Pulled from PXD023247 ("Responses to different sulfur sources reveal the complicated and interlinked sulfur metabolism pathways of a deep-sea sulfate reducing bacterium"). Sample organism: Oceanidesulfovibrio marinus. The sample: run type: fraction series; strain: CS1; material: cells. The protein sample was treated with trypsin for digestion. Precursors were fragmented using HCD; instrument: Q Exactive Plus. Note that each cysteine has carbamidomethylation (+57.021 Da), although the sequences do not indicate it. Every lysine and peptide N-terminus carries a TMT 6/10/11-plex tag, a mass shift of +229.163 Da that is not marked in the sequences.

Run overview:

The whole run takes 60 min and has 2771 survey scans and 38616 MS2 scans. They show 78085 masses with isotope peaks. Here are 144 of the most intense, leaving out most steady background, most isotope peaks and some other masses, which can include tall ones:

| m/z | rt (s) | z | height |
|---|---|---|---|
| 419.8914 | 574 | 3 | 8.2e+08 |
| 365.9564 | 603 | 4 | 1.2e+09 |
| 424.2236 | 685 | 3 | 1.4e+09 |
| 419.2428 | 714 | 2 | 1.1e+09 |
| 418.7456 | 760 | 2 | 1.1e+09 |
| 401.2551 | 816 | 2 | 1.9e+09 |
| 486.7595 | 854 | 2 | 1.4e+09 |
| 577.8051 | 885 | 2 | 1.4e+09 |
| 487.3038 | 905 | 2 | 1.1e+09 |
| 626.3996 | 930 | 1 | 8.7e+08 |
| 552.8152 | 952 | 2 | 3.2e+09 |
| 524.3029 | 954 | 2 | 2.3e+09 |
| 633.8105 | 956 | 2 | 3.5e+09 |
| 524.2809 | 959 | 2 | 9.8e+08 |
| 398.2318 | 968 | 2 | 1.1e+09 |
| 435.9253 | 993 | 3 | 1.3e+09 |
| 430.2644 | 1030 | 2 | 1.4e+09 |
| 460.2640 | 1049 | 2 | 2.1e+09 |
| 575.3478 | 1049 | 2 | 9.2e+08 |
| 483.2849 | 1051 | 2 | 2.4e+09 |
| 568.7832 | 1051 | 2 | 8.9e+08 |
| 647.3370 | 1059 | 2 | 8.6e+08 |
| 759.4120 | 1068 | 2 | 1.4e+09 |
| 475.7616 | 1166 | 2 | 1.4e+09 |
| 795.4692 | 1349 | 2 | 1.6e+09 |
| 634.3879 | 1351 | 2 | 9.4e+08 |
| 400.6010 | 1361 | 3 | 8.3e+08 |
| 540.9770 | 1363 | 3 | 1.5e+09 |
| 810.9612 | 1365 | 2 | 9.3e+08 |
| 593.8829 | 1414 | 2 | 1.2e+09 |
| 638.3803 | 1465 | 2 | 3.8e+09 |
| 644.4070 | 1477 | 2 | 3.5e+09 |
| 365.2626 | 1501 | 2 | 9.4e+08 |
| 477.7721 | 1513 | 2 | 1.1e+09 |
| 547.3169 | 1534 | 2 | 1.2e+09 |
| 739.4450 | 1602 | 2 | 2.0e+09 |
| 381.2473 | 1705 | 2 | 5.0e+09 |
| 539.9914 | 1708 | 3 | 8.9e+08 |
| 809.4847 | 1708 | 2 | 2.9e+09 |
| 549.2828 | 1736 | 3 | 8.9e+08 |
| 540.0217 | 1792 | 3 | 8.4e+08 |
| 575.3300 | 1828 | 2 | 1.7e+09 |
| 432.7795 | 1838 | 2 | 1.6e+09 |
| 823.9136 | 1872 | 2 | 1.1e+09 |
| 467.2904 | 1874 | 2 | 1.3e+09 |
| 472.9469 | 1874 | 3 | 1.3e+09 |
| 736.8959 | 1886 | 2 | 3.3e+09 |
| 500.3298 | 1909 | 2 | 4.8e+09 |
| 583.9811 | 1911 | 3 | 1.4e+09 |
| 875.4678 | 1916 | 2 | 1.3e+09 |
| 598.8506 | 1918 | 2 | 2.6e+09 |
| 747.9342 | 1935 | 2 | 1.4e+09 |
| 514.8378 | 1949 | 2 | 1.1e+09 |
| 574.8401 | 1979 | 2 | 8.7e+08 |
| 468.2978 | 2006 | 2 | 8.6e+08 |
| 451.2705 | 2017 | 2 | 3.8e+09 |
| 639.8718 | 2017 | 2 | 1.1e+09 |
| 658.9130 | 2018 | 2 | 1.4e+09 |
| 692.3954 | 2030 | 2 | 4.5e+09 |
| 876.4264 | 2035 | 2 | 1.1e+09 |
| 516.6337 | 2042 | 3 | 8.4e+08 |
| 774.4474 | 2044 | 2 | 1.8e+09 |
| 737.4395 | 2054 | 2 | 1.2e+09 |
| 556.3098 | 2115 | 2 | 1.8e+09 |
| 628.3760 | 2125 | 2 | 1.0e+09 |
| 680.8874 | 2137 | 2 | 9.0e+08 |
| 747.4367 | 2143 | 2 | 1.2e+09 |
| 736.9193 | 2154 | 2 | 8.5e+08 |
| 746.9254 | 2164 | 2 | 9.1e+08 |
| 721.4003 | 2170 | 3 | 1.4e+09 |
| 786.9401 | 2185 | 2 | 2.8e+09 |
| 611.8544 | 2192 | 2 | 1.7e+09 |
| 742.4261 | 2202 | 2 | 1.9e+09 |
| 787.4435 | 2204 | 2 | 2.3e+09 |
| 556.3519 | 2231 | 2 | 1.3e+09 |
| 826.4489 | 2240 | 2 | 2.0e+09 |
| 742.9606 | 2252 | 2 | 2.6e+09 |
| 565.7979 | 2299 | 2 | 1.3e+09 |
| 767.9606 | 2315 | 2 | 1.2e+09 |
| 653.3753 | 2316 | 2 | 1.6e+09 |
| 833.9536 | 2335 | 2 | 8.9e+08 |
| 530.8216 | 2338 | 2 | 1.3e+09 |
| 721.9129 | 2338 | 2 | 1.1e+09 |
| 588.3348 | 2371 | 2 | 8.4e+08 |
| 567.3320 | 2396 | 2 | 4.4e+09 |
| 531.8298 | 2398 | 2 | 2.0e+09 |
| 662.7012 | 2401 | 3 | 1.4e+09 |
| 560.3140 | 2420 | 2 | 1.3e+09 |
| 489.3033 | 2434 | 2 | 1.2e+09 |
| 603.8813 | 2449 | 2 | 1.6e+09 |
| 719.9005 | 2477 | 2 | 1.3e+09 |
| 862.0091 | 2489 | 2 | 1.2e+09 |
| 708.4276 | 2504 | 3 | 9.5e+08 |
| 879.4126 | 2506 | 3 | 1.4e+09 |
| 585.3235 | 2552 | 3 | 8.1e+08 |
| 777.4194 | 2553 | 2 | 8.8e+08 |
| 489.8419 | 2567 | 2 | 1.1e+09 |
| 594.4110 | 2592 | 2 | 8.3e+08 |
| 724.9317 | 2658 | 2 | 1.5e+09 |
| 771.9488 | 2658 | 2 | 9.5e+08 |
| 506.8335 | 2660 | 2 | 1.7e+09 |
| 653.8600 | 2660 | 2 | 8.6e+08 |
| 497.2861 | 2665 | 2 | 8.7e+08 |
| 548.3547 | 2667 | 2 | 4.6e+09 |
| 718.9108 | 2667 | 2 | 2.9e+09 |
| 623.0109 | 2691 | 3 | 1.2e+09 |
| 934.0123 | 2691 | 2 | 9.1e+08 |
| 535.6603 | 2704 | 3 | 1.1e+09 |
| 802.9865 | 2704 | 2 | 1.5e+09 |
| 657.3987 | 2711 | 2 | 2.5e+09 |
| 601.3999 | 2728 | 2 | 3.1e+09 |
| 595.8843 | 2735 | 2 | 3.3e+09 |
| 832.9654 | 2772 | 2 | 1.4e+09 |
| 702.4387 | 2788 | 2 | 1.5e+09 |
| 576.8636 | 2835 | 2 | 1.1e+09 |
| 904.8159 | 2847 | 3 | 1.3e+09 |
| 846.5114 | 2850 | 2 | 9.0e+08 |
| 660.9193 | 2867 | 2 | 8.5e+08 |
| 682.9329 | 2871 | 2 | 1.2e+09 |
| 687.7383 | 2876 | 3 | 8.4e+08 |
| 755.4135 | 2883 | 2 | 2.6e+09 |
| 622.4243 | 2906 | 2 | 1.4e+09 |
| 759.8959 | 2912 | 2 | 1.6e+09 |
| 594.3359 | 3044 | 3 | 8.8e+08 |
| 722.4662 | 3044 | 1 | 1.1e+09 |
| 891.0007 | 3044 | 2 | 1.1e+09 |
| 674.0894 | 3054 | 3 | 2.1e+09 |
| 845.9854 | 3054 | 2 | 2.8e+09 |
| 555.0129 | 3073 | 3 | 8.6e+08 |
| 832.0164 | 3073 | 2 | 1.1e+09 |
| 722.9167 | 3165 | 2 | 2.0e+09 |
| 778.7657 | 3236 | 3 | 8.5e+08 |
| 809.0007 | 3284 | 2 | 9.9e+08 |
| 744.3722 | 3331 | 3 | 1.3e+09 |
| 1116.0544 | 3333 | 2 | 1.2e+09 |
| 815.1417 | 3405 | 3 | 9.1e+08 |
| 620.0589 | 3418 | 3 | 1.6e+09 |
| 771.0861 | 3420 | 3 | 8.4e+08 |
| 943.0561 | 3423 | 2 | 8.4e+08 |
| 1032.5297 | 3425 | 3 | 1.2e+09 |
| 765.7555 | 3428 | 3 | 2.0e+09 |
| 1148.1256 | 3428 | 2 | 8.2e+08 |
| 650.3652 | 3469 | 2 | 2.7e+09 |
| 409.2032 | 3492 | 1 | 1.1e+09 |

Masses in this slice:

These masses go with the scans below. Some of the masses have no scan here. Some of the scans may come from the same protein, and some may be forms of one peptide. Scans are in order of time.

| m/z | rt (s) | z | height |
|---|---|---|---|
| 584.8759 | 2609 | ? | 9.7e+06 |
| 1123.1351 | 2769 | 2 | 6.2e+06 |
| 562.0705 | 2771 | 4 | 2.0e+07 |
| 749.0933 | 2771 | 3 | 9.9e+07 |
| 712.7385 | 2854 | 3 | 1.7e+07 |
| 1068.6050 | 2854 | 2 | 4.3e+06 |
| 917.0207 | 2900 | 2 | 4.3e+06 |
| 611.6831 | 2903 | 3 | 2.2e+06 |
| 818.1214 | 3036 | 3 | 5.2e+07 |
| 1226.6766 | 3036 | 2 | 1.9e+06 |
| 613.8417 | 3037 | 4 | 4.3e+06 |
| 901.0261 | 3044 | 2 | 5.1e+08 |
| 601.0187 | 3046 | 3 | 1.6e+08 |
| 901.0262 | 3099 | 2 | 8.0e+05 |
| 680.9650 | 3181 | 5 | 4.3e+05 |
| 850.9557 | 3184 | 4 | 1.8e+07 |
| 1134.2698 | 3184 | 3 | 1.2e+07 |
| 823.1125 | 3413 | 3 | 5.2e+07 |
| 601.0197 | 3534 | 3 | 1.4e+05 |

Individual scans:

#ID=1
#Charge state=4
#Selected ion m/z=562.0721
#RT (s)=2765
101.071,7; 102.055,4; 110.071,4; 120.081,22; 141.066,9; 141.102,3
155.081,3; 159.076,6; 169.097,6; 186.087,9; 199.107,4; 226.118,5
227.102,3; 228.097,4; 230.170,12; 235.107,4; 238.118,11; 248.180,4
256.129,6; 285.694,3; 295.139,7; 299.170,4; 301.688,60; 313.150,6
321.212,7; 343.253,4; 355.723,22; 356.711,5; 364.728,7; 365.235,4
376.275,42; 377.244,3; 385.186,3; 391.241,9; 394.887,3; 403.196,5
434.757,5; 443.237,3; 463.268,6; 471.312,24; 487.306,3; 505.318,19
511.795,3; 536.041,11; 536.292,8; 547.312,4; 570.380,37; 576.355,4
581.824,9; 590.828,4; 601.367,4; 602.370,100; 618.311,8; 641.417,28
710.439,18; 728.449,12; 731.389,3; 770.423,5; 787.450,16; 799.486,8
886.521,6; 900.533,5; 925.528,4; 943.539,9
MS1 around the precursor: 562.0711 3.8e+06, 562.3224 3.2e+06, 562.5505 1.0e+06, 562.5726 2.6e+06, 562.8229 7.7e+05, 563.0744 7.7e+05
ID: IGAVASASGPASFLGQPEK
P(correct): 0.99
Protein: ABC transporter substrate-binding protein (E8L03_09810, A0ABX6NF42)
Explained peaks: [(101.071, "imm Q"), (102.055, "imm E"), (120.081, "imm F"), (141.066, "int AS-H2O"), (141.102, "int PA-CO"), (155.081, "int GP"), (159.076, "int AS"), (169.097, "int PA"), (186.087, "int GQ"), (199.107, "int PE-CO"), (226.118, "int QP"), (227.102, "int PE"), (230.170, "intact tag"), (235.107, "int SF"), (238.118, "int PAS-H2O"), (256.129, "int PAS"), (299.170, "int LGQ"), (301.688, "y3^2"), (313.150, "int ASGP"), (343.253, "b1"), (356.711, "y4-H2O^2"), (376.275, "y1"), (403.196, "int PASF"), (471.312, "b3"), (487.306, "y2-H2O"), (505.318, "y2"), (570.380, "b4"), (602.370, "y3"), (641.417, "b5"), (710.439, "b6-H2O"), (728.449, "b6"), (770.423, "y5-NH3"), (787.450, "y5"), (799.486, "b7"), (886.521, "b8"), (900.533, "y6"), (925.528, "b9-H2O"), (943.539, "b9")]

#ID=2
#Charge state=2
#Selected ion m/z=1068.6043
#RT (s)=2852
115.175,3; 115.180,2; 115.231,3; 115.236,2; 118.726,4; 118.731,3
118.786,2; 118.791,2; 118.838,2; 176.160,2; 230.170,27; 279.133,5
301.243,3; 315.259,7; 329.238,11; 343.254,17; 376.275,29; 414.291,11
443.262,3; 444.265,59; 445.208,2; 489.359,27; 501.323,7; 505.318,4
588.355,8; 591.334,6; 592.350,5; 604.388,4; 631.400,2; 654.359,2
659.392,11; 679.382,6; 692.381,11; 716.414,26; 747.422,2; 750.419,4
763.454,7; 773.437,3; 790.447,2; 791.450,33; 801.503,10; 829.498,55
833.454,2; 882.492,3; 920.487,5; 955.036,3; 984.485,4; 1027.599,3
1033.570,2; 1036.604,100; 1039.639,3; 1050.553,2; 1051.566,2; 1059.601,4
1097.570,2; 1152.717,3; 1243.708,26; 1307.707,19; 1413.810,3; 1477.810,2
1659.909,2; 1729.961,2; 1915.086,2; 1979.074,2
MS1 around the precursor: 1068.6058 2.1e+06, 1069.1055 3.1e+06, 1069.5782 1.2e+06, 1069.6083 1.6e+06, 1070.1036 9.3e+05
ID: IASSAGIPLLSM[+15.9949]ASSEK
P(correct): 0.99
Protein: ABC transporter substrate-binding protein (E8L03_09810, A0ABX6NF42)
Explained peaks: [(230.170, "intact tag"), (315.259, "a1"), (343.254, "b1"), (376.275, "y1"), (414.291, "b2"), (501.323, "b3"), (505.318, "y2"), (588.355, "b4"), (592.350, "y3"), (631.400, "a5"), (654.359, "y10^2"), (659.392, "b5"), (679.382, "y4"), (716.414, "b6"), (750.419, "y5"), (801.503, "a7"), (829.498, "b7"), (833.454, "y6-CH4SO"), (920.487, "y7-CH4SO"), (984.485, "y7"), (1033.570, "y8-CH4SO"), (1036.604, "prec-CH4SO^2"), (1039.639, "b9"), (1059.601, "prec-H2O^2"), (1097.570, "y8"), (1152.717, "b10"), (1243.708, "y10-CH4SO"), (1307.707, "y10"), (1413.810, "y12-CH4SO"), (1477.810, "y12"), (1729.961, "y16-CH4SO")]

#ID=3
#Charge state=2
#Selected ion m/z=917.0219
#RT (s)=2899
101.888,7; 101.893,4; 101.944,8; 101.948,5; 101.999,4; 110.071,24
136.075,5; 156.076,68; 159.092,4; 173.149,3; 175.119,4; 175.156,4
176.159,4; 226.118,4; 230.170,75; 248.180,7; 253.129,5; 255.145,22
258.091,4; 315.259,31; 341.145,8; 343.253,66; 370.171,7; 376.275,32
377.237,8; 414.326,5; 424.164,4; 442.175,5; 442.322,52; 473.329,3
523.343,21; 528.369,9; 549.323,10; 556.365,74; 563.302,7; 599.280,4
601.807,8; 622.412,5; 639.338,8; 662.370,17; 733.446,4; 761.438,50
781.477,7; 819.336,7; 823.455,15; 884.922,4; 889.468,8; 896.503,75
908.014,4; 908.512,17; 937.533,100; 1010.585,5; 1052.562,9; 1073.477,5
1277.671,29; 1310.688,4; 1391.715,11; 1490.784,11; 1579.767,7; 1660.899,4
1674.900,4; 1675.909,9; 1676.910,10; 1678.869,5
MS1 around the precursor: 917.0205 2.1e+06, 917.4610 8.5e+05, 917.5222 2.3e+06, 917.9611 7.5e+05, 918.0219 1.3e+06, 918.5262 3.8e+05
ID: IVNPQDPW[+31.9898]VFK
P(correct): 0.90
Protein: ABC transporter substrate-binding protein (E8L03_09810, A0ABX6NF42)
Explained peaks: [(159.092, "imm W"), (226.118, "int PQ"), (230.170, "intact tag"), (315.259, "a1"), (341.145, "int PQD"), (343.253, "b1"), (376.275, "y1"), (414.326, "a2"), (442.322, "b2"), (523.343, "y2"), (528.369, "a3"), (556.365, "b3"), (622.412, "y3"), (639.338, "y8^2"), (781.477, "b5"), (823.455, "y4-NH3"), (896.503, "b6"), (908.014, "prec-H2O^2"), (908.512, "prec-NH3^2"), (937.533, "y5"), (1052.562, "y6"), (1277.671, "y8"), (1310.688, "b9"), (1391.715, "y9"), (1490.784, "y10")]

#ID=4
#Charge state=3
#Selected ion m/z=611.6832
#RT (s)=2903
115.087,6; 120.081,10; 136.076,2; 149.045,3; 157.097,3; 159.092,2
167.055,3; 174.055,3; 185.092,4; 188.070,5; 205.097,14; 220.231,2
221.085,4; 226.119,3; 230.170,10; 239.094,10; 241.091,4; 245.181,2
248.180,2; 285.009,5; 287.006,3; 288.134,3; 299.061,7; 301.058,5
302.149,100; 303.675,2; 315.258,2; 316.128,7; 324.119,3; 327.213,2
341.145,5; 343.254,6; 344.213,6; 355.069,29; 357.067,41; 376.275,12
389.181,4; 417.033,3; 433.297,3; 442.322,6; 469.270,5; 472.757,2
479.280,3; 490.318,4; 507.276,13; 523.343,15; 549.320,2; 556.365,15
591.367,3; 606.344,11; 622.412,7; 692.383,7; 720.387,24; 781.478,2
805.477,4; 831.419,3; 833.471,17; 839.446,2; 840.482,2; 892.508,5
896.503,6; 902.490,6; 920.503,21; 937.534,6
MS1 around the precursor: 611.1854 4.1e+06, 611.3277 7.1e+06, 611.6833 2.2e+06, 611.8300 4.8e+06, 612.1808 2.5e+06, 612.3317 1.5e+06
Same neutral mass as scan 3, at another charge and at about the same time. The peaks in common include that scan's b2, b3, b5, b6, y1, y2, y3 and y5.
ID: IVNPQDPW[+31.9898]VFK
P(correct): 0.90
Protein: ABC transporter substrate-binding protein (E8L03_09810, A0ABX6NF42)
Explained peaks: [(120.081, "imm F"), (159.092, "imm W"), (230.170, "intact tag"), (315.258, "a1"), (341.145, "int PQD"), (343.254, "b1"), (376.275, "y1"), (442.322, "b2"), (469.270, "y5^2"), (523.343, "y2"), (556.365, "b3"), (622.412, "y3"), (781.478, "b5"), (840.482, "y4"), (896.503, "b6"), (920.503, "y5-NH3"), (937.534, "y5")]

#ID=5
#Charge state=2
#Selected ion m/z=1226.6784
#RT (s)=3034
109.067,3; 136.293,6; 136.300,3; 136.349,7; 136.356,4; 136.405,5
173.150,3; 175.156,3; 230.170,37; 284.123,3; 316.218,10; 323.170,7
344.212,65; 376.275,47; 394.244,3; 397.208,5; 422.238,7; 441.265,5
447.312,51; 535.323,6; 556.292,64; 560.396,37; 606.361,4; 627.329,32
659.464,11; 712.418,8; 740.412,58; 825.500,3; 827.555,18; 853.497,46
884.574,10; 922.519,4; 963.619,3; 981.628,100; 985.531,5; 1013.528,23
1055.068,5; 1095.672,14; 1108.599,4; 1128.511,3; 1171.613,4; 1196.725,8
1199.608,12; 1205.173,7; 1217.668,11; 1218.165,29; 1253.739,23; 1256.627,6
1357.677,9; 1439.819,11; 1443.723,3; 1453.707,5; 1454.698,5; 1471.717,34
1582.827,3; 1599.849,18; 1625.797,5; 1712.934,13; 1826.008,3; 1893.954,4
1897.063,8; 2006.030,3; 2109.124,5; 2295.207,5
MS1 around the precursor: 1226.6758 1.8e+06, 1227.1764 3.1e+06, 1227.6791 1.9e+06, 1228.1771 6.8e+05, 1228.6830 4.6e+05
ID: NPDAIICWGTNPGPAVIAK
P(correct): 0.99
Protein: ABC transporter substrate-binding protein (E8L03_09810, A0ABX6NF42)
Explained peaks: [(230.170, "intact tag"), (284.123, "int PDA"), (316.218, "a1"), (323.170, "int PGPA"), (344.212, "b1"), (376.275, "y1"), (397.208, "int PDAI"), (422.238, "int PGPAV"), (441.265, "b2"), (447.312, "y2"), (535.323, "int PGPAVI"), (556.292, "b3"), (560.396, "y3"), (627.329, "b4"), (659.464, "y4"), (712.418, "a5"), (740.412, "b5"), (825.500, "a6"), (827.555, "y6"), (853.497, "b6"), (884.574, "y7"), (981.628, "y8"), (985.531, "a7"), (1013.528, "b7"), (1055.068, "y18^2"), (1095.672, "y9"), (1171.613, "a8"), (1196.725, "y10"), (1199.608, "b8"), (1217.668, "prec-H2O^2"), (1218.165, "prec-NH3^2"), (1253.739, "y11"), (1256.627, "b9"), (1357.677, "b10"), (1439.819, "y12"), (1443.723, "a11"), (1453.707, "b11-H2O"), (1454.698, "b11-NH3"), (1471.717, "b11"), (1582.827, "y13-NH3"), (1599.849, "y13"), (1625.797, "b13"), (1712.934, "y14"), (1826.008, "y15"), (1897.063, "y16"), (2006.030, "b17"), (2109.124, "y18")]

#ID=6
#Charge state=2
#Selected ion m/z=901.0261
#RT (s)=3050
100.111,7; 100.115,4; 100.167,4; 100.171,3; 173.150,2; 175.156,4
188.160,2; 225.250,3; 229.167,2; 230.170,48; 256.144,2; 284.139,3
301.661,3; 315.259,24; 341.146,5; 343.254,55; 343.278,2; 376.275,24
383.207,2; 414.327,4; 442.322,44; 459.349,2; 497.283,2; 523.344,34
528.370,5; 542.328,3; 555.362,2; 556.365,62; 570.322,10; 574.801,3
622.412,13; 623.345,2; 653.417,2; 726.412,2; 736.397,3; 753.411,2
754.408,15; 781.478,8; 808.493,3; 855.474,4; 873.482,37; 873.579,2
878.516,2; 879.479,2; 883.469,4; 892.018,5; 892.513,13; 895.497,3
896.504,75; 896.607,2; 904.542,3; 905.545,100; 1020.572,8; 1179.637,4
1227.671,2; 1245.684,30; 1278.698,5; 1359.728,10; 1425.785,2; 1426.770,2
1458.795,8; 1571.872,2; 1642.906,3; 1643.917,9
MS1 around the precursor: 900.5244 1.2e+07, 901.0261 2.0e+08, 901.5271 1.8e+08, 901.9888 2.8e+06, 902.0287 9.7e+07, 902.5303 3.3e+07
Relative to scan 4, this peptide measures about 31.99 Da lighter. The peaks in common include that scan's b1, b2, b3, b5, b6, y1, y2 and y3. Shifted by that mass: scan 4's y4 to 808.493, y5 to 905.545.
ID: IVNPQDPWVFK
P(correct): 0.99
Protein: ABC transporter substrate-binding protein (E8L03_09810, A0ABX6NF42)
Explained peaks: [(230.170, "intact tag"), (256.144, "int PW-CO"), (284.139, "int PW"), (315.259, "a1"), (341.146, "int PQD"), (343.254, "b1"), (376.275, "y1"), (383.207, "int PWV"), (414.327, "a2"), (442.322, "b2"), (523.344, "y2"), (528.370, "a3"), (556.365, "b3"), (622.412, "y3"), (623.345, "y8^2"), (653.417, "b4"), (781.478, "b5"), (808.493, "y4"), (879.479, "b6-NH3"), (892.018, "prec-H2O^2"), (892.513, "prec-NH3^2"), (896.504, "b6"), (905.545, "y5"), (1020.572, "y6"), (1179.637, "b8"), (1227.671, "y8-H2O"), (1245.684, "y8"), (1278.698, "b9"), (1359.728, "y9"), (1425.785, "b10"), (1458.795, "y10")]

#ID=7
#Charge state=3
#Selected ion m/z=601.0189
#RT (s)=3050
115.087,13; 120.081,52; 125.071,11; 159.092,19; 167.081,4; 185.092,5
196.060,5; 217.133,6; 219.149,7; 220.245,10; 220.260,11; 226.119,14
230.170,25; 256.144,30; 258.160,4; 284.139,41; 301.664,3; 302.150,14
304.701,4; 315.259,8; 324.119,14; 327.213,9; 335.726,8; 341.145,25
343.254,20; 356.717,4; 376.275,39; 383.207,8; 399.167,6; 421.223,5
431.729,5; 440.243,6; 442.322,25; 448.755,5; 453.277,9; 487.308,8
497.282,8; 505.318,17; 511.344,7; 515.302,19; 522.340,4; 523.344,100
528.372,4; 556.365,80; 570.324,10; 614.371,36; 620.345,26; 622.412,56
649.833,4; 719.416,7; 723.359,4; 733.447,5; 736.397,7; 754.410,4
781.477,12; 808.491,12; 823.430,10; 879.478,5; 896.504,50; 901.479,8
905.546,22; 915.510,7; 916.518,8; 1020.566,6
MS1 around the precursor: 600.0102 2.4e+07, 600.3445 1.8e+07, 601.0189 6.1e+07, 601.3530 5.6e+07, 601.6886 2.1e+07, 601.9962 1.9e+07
Same neutral mass as scan 6, at another charge and at about the same time. The peaks in common include that scan's b5, b6, y1, y2, y3, y4, y5 and y6.
ID: IVNPQDPWVFK
P(correct): 0.99
Protein: ABC transporter substrate-binding protein (E8L03_09810, A0ABX6NF42)
Explained peaks: [(120.081, "imm F"), (159.092, "imm W"), (226.119, "int PQ"), (230.170, "intact tag"), (256.144, "int PW-CO"), (284.139, "int PW"), (315.259, "a1"), (341.145, "int PQD"), (343.254, "b1"), (376.275, "y1"), (383.207, "int PWV"), (399.167, "int DPW"), (442.322, "b2"), (453.277, "y5^2"), (523.344, "y2"), (528.372, "a3"), (556.365, "b3"), (622.412, "y3"), (781.477, "b5"), (808.491, "y4"), (879.478, "b6-NH3"), (896.504, "b6"), (905.546, "y5"), (1020.566, "y6")]

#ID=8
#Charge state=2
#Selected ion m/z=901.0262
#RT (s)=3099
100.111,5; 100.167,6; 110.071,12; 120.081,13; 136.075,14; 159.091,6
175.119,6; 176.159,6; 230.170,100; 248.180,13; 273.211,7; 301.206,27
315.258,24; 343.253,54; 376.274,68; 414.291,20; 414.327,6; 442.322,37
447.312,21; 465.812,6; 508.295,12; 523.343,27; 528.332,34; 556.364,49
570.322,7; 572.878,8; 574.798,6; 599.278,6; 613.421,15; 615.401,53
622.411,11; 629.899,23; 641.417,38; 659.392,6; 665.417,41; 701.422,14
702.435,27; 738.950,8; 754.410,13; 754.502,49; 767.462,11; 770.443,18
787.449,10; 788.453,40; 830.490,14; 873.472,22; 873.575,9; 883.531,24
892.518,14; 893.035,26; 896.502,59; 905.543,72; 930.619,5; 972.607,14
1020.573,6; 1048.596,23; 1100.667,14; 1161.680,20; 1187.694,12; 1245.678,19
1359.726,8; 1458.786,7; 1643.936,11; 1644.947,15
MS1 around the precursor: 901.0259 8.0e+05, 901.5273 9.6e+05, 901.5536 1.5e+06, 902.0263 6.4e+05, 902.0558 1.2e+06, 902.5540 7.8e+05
The same precursor as scan 6. The peaks in common include that scan's y1, y2, y3, y5, y6, y8, y9 and y10.
ID: IVNPQDPWVFK
P(correct): 0.99
Protein: ABC transporter substrate-binding protein (E8L03_09810, A0ABX6NF42)
Explained peaks: [(120.081, "imm F"), (159.091, "imm W"), (230.170, "intact tag"), (315.258, "a1"), (343.253, "b1"), (376.274, "y1"), (414.327, "a2"), (442.322, "b2"), (523.343, "y2"), (556.364, "b3"), (622.411, "y3"), (896.502, "b6"), (905.543, "y5"), (1020.573, "y6"), (1245.678, "y8"), (1359.726, "y9"), (1458.786, "y10")]
Apparently also in the isolation window: ALNILFAQSPAAK/2 at m/z 901.55, with b2 414.291, y2 447.312, b3 528.332, y4 615.401, b4 641.417, y5 702.435, b5 754.502, y6 830.490, b7 972.607, y8 1048.596, b8 1100.667, y9 1161.680, b9 1187.694

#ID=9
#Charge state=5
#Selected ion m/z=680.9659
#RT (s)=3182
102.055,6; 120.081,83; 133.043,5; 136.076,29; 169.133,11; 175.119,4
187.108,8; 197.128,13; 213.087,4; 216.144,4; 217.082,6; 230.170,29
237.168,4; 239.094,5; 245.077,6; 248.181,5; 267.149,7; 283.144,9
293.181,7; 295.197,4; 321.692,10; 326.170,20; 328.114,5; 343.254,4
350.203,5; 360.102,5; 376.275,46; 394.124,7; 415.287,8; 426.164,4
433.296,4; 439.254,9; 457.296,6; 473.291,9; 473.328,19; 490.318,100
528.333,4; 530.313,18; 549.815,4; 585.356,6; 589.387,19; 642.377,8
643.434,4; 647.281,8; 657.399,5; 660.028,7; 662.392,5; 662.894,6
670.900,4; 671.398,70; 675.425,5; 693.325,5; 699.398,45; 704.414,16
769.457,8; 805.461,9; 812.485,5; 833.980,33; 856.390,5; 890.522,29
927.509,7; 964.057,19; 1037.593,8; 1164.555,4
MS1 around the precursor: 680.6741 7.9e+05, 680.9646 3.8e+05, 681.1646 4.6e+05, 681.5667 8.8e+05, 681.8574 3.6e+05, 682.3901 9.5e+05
ID: LNAGGGLDGKPVELFFYDDETDVNK
P(correct): 0.99
Protein: ABC transporter substrate-binding protein (E8L03_09810, A0ABX6NF42)
Explained peaks: [(102.055, "imm E"), (120.081, "imm F"), (136.076, "imm Y"), (169.133, "int PV-CO"), (197.128, "int PV"), (217.082, "int TD"), (230.170, "intact tag"), (245.077, "int DE"), (295.197, "y3^2"), (326.170, "int PVE"), (343.254, "b1"), (360.102, "int DDE"), (376.275, "y1"), (394.124, "int YDD"), (415.287, "int GK"), (426.164, "int FYD"), (439.254, "int PVEL"), (457.296, "b2"), (473.291, "y2-NH3"), (490.318, "y2"), (528.333, "b3"), (530.313, "int DGK"), (585.356, "b4"), (589.387, "y3"), (642.377, "b5"), (662.392, "b10-H2O^2"), (662.894, "b10-H2O^2 M+1"), (671.398, "b10^2"), (699.398, "b6"), (704.414, "y4"), (769.457, "b12^2"), (805.461, "y5"), (812.485, "b7"), (833.980, "b13^2"), (890.522, "b14^2"), (927.509, "b8"), (964.057, "b15^2"), (1037.593, "b16^2"), (1164.555, "y8")]

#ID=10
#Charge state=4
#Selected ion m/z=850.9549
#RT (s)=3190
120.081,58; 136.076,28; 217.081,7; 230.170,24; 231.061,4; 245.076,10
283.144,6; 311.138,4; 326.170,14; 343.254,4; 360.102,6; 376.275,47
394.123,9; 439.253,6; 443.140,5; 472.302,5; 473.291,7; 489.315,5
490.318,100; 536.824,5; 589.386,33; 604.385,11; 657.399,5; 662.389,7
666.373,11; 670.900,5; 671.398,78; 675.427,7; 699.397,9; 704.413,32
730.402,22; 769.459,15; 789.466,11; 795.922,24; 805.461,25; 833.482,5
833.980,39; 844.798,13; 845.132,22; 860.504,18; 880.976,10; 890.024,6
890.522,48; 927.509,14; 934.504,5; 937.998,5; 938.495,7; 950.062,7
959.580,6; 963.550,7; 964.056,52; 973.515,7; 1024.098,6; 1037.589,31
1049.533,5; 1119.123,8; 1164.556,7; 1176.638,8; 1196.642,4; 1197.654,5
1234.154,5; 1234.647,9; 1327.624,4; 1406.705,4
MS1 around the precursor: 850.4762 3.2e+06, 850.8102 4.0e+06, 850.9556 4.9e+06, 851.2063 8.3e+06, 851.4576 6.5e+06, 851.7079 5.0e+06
The same neutral mass as scan 9, in a different charge state and at about the same time. Recurring here: scan 9's b15^2, b16^2, y1, y2, y3, y4, y5 and y8.
ID: LNAGGGLDGKPVELFFYDDETDVNK
P(correct): 0.99
Protein: ABC transporter substrate-binding protein (E8L03_09810, A0ABX6NF42)
Explained peaks: [(120.081, "imm F"), (136.076, "imm Y"), (217.081, "int TD"), (230.170, "intact tag"), (231.061, "int DD"), (245.076, "int DE"), (283.144, "int FY-CO"), (311.138, "int FY"), (326.170, "int PVE"), (343.254, "b1"), (360.102, "int DDE"), (376.275, "y1"), (394.123, "int YDD"), (439.253, "int PVEL"), (473.291, "y2-NH3"), (490.318, "y2"), (589.386, "y3"), (662.389, "b10-H2O^2"), (671.398, "b10^2"), (699.397, "b6"), (704.413, "y4"), (769.459, "b12^2"), (805.461, "y5"), (833.980, "b13^2"), (890.522, "b14^2"), (927.509, "b8"), (934.504, "y6"), (964.056, "b15^2"), (1037.589, "b16^2"), (1049.533, "y7"), (1119.123, "b17^2"), (1164.556, "y8"), (1176.638, "b18^2"), (1234.154, "b19^2"), (1234.647, "b19^2 M+1"), (1327.624, "y9"), (1406.705, "b22^2")]
Apparently also in the isolation window: NKLEEMQQMVANAIDK/3 at m/z 850.48, with y3 604.385, y4 675.427, y5 789.466, y6 860.504

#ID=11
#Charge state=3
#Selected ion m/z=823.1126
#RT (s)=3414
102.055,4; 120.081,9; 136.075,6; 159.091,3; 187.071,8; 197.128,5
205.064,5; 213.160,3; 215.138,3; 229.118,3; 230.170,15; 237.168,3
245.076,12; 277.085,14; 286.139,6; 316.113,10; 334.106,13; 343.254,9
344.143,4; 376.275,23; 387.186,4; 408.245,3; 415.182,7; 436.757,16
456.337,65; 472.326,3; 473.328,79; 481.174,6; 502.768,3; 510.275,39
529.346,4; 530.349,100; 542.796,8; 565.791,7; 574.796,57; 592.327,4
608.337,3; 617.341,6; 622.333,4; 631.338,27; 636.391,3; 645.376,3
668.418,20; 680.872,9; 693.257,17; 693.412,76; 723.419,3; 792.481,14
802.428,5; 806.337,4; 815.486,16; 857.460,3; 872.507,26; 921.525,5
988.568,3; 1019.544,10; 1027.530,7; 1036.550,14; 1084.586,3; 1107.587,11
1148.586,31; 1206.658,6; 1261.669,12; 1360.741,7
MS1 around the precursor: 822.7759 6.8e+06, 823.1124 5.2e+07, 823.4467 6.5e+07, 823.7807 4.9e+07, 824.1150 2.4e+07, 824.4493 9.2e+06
ID: LIPDFGM[+15.9949]EIVADEVYGPK
P(correct): 0.99
Protein: ABC transporter substrate-binding protein (E8L03_09810, A0ABX6NF42)
Explained peaks: [(102.055, "imm E"), (120.081, "imm F"), (136.075, "imm Y"), (187.071, "int AD"), (205.064, "int GM[+15.9949]"), (213.160, "int IV"), (229.118, "int EV"), (230.170, "intact tag"), (237.168, "y2^2"), (245.076, "int DE"), (277.085, "int M[+15.9949]E"), (286.139, "int VAD"), (316.113, "int ADE"), (334.106, "int GM[+15.9949]E"), (343.254, "b1"), (344.143, "int DEV"), (376.275, "y1"), (415.182, "int VADE"), (456.337, "b2"), (473.328, "y2"), (481.174, "int FGM[+15.9949]E"), (530.349, "y3"), (668.418, "b4"), (693.257, "int PDFGM[+15.9949]E"), (693.412, "y4"), (792.481, "y5"), (815.486, "b5"), (872.507, "b6"), (921.525, "y6"), (1019.544, "b7"), (1036.550, "y7"), (1084.586, "b8-CH4SO"), (1107.587, "y8"), (1148.586, "b8"), (1206.658, "y9"), (1261.669, "b9"), (1360.741, "b10")]

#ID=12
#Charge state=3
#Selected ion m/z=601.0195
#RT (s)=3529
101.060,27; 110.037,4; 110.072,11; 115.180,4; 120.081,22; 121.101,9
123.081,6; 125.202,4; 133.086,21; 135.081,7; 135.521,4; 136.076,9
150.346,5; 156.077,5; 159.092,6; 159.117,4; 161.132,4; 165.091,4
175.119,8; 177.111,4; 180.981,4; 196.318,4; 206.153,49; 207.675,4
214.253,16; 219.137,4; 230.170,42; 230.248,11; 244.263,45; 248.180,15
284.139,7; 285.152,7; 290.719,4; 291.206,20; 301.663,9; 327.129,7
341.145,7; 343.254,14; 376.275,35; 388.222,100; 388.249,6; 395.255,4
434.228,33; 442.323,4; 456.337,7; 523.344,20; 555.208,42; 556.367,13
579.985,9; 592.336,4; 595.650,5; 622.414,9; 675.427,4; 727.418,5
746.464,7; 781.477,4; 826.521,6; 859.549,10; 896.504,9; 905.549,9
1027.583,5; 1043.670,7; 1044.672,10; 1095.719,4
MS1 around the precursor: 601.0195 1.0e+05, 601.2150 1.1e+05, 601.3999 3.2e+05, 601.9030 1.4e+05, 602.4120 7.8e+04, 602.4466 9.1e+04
The same neutral mass as scan 6, in a different charge state, but 8 min later. The peaks in common include that scan's b2, b3, b5, b6, y1, y2, y3 and y5.
ID: IVNPQDPWVFK
P(correct): 0.99
Protein: ABC transporter substrate-binding protein (E8L03_09810, A0ABX6NF42)
Explained peaks: [(120.081, "imm F"), (159.092, "imm W"), (230.170, "intact tag"), (343.254, "b1"), (376.275, "y1"), (442.323, "b2"), (523.344, "y2"), (556.367, "b3"), (622.414, "y3"), (781.477, "b5"), (896.504, "b6"), (905.549, "y5")]
Apparently also in the isolation window: LLAALDK/2 at m/z 601.40, with b2 456.337, y4 675.427, y5 746.464, b6 826.521, y6 859.549

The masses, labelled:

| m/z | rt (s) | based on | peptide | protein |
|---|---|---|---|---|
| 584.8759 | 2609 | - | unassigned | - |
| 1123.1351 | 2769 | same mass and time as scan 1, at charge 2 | IGAVASASGPASFLGQPEK | ABC transporter substrate-binding protein (A0ABX6NF42) |
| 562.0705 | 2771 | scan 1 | IGAVASASGPASFLGQPEK | ABC transporter substrate-binding protein (A0ABX6NF42) |
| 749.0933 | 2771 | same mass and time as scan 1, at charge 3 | IGAVASASGPASFLGQPEK | ABC transporter substrate-binding protein (A0ABX6NF42) |
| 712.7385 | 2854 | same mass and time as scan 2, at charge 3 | IASSAGIPLLSM[+15.9949]ASSEK | ABC transporter substrate-binding protein (A0ABX6NF42) |
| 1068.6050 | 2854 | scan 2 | IASSAGIPLLSM[+15.9949]ASSEK | ABC transporter substrate-binding protein (A0ABX6NF42) |
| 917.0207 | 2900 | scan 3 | IVNPQDPW[+31.9898]VFK | ABC transporter substrate-binding protein (A0ABX6NF42) |
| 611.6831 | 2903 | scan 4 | IVNPQDPW[+31.9898]VFK | ABC transporter substrate-binding protein (A0ABX6NF42) |
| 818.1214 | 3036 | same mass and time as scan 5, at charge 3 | NPDAIICWGTNPGPAVIAK | ABC transporter substrate-binding protein (A0ABX6NF42) |
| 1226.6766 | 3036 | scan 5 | NPDAIICWGTNPGPAVIAK | ABC transporter substrate-binding protein (A0ABX6NF42) |
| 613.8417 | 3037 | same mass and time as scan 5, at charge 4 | NPDAIICWGTNPGPAVIAK | ABC transporter substrate-binding protein (A0ABX6NF42) |
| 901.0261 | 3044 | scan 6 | IVNPQDPWVFK | ABC transporter substrate-binding protein (A0ABX6NF42) |
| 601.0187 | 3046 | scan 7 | IVNPQDPWVFK | ABC transporter substrate-binding protein (A0ABX6NF42) |
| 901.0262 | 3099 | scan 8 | IVNPQDPWVFK | ABC transporter substrate-binding protein (A0ABX6NF42) |
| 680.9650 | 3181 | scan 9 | LNAGGGLDGKPVELFFYDDETDVNK | ABC transporter substrate-binding protein (A0ABX6NF42) |
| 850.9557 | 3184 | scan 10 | LNAGGGLDGKPVELFFYDDETDVNK | ABC transporter substrate-binding protein (A0ABX6NF42) |
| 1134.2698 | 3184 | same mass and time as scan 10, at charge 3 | LNAGGGLDGKPVELFFYDDETDVNK | ABC transporter substrate-binding protein (A0ABX6NF42) |
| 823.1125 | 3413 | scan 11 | LIPDFGM[+15.9949]EIVADEVYGPK | ABC transporter substrate-binding protein (A0ABX6NF42) |
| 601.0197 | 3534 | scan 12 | IVNPQDPWVFK | ABC transporter substrate-binding protein (A0ABX6NF42) |

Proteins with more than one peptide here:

- Scans 1, 2, 3, 4, 5, 6, 7, 8, 9, 10, 11 and 12: 6 peptides of ABC transporter substrate-binding protein (E8L03_09810, A0ABX6NF42). These scans cover residues 33-51, 61-85, 117-144, 188-205 and 220-238 of its 385 residues.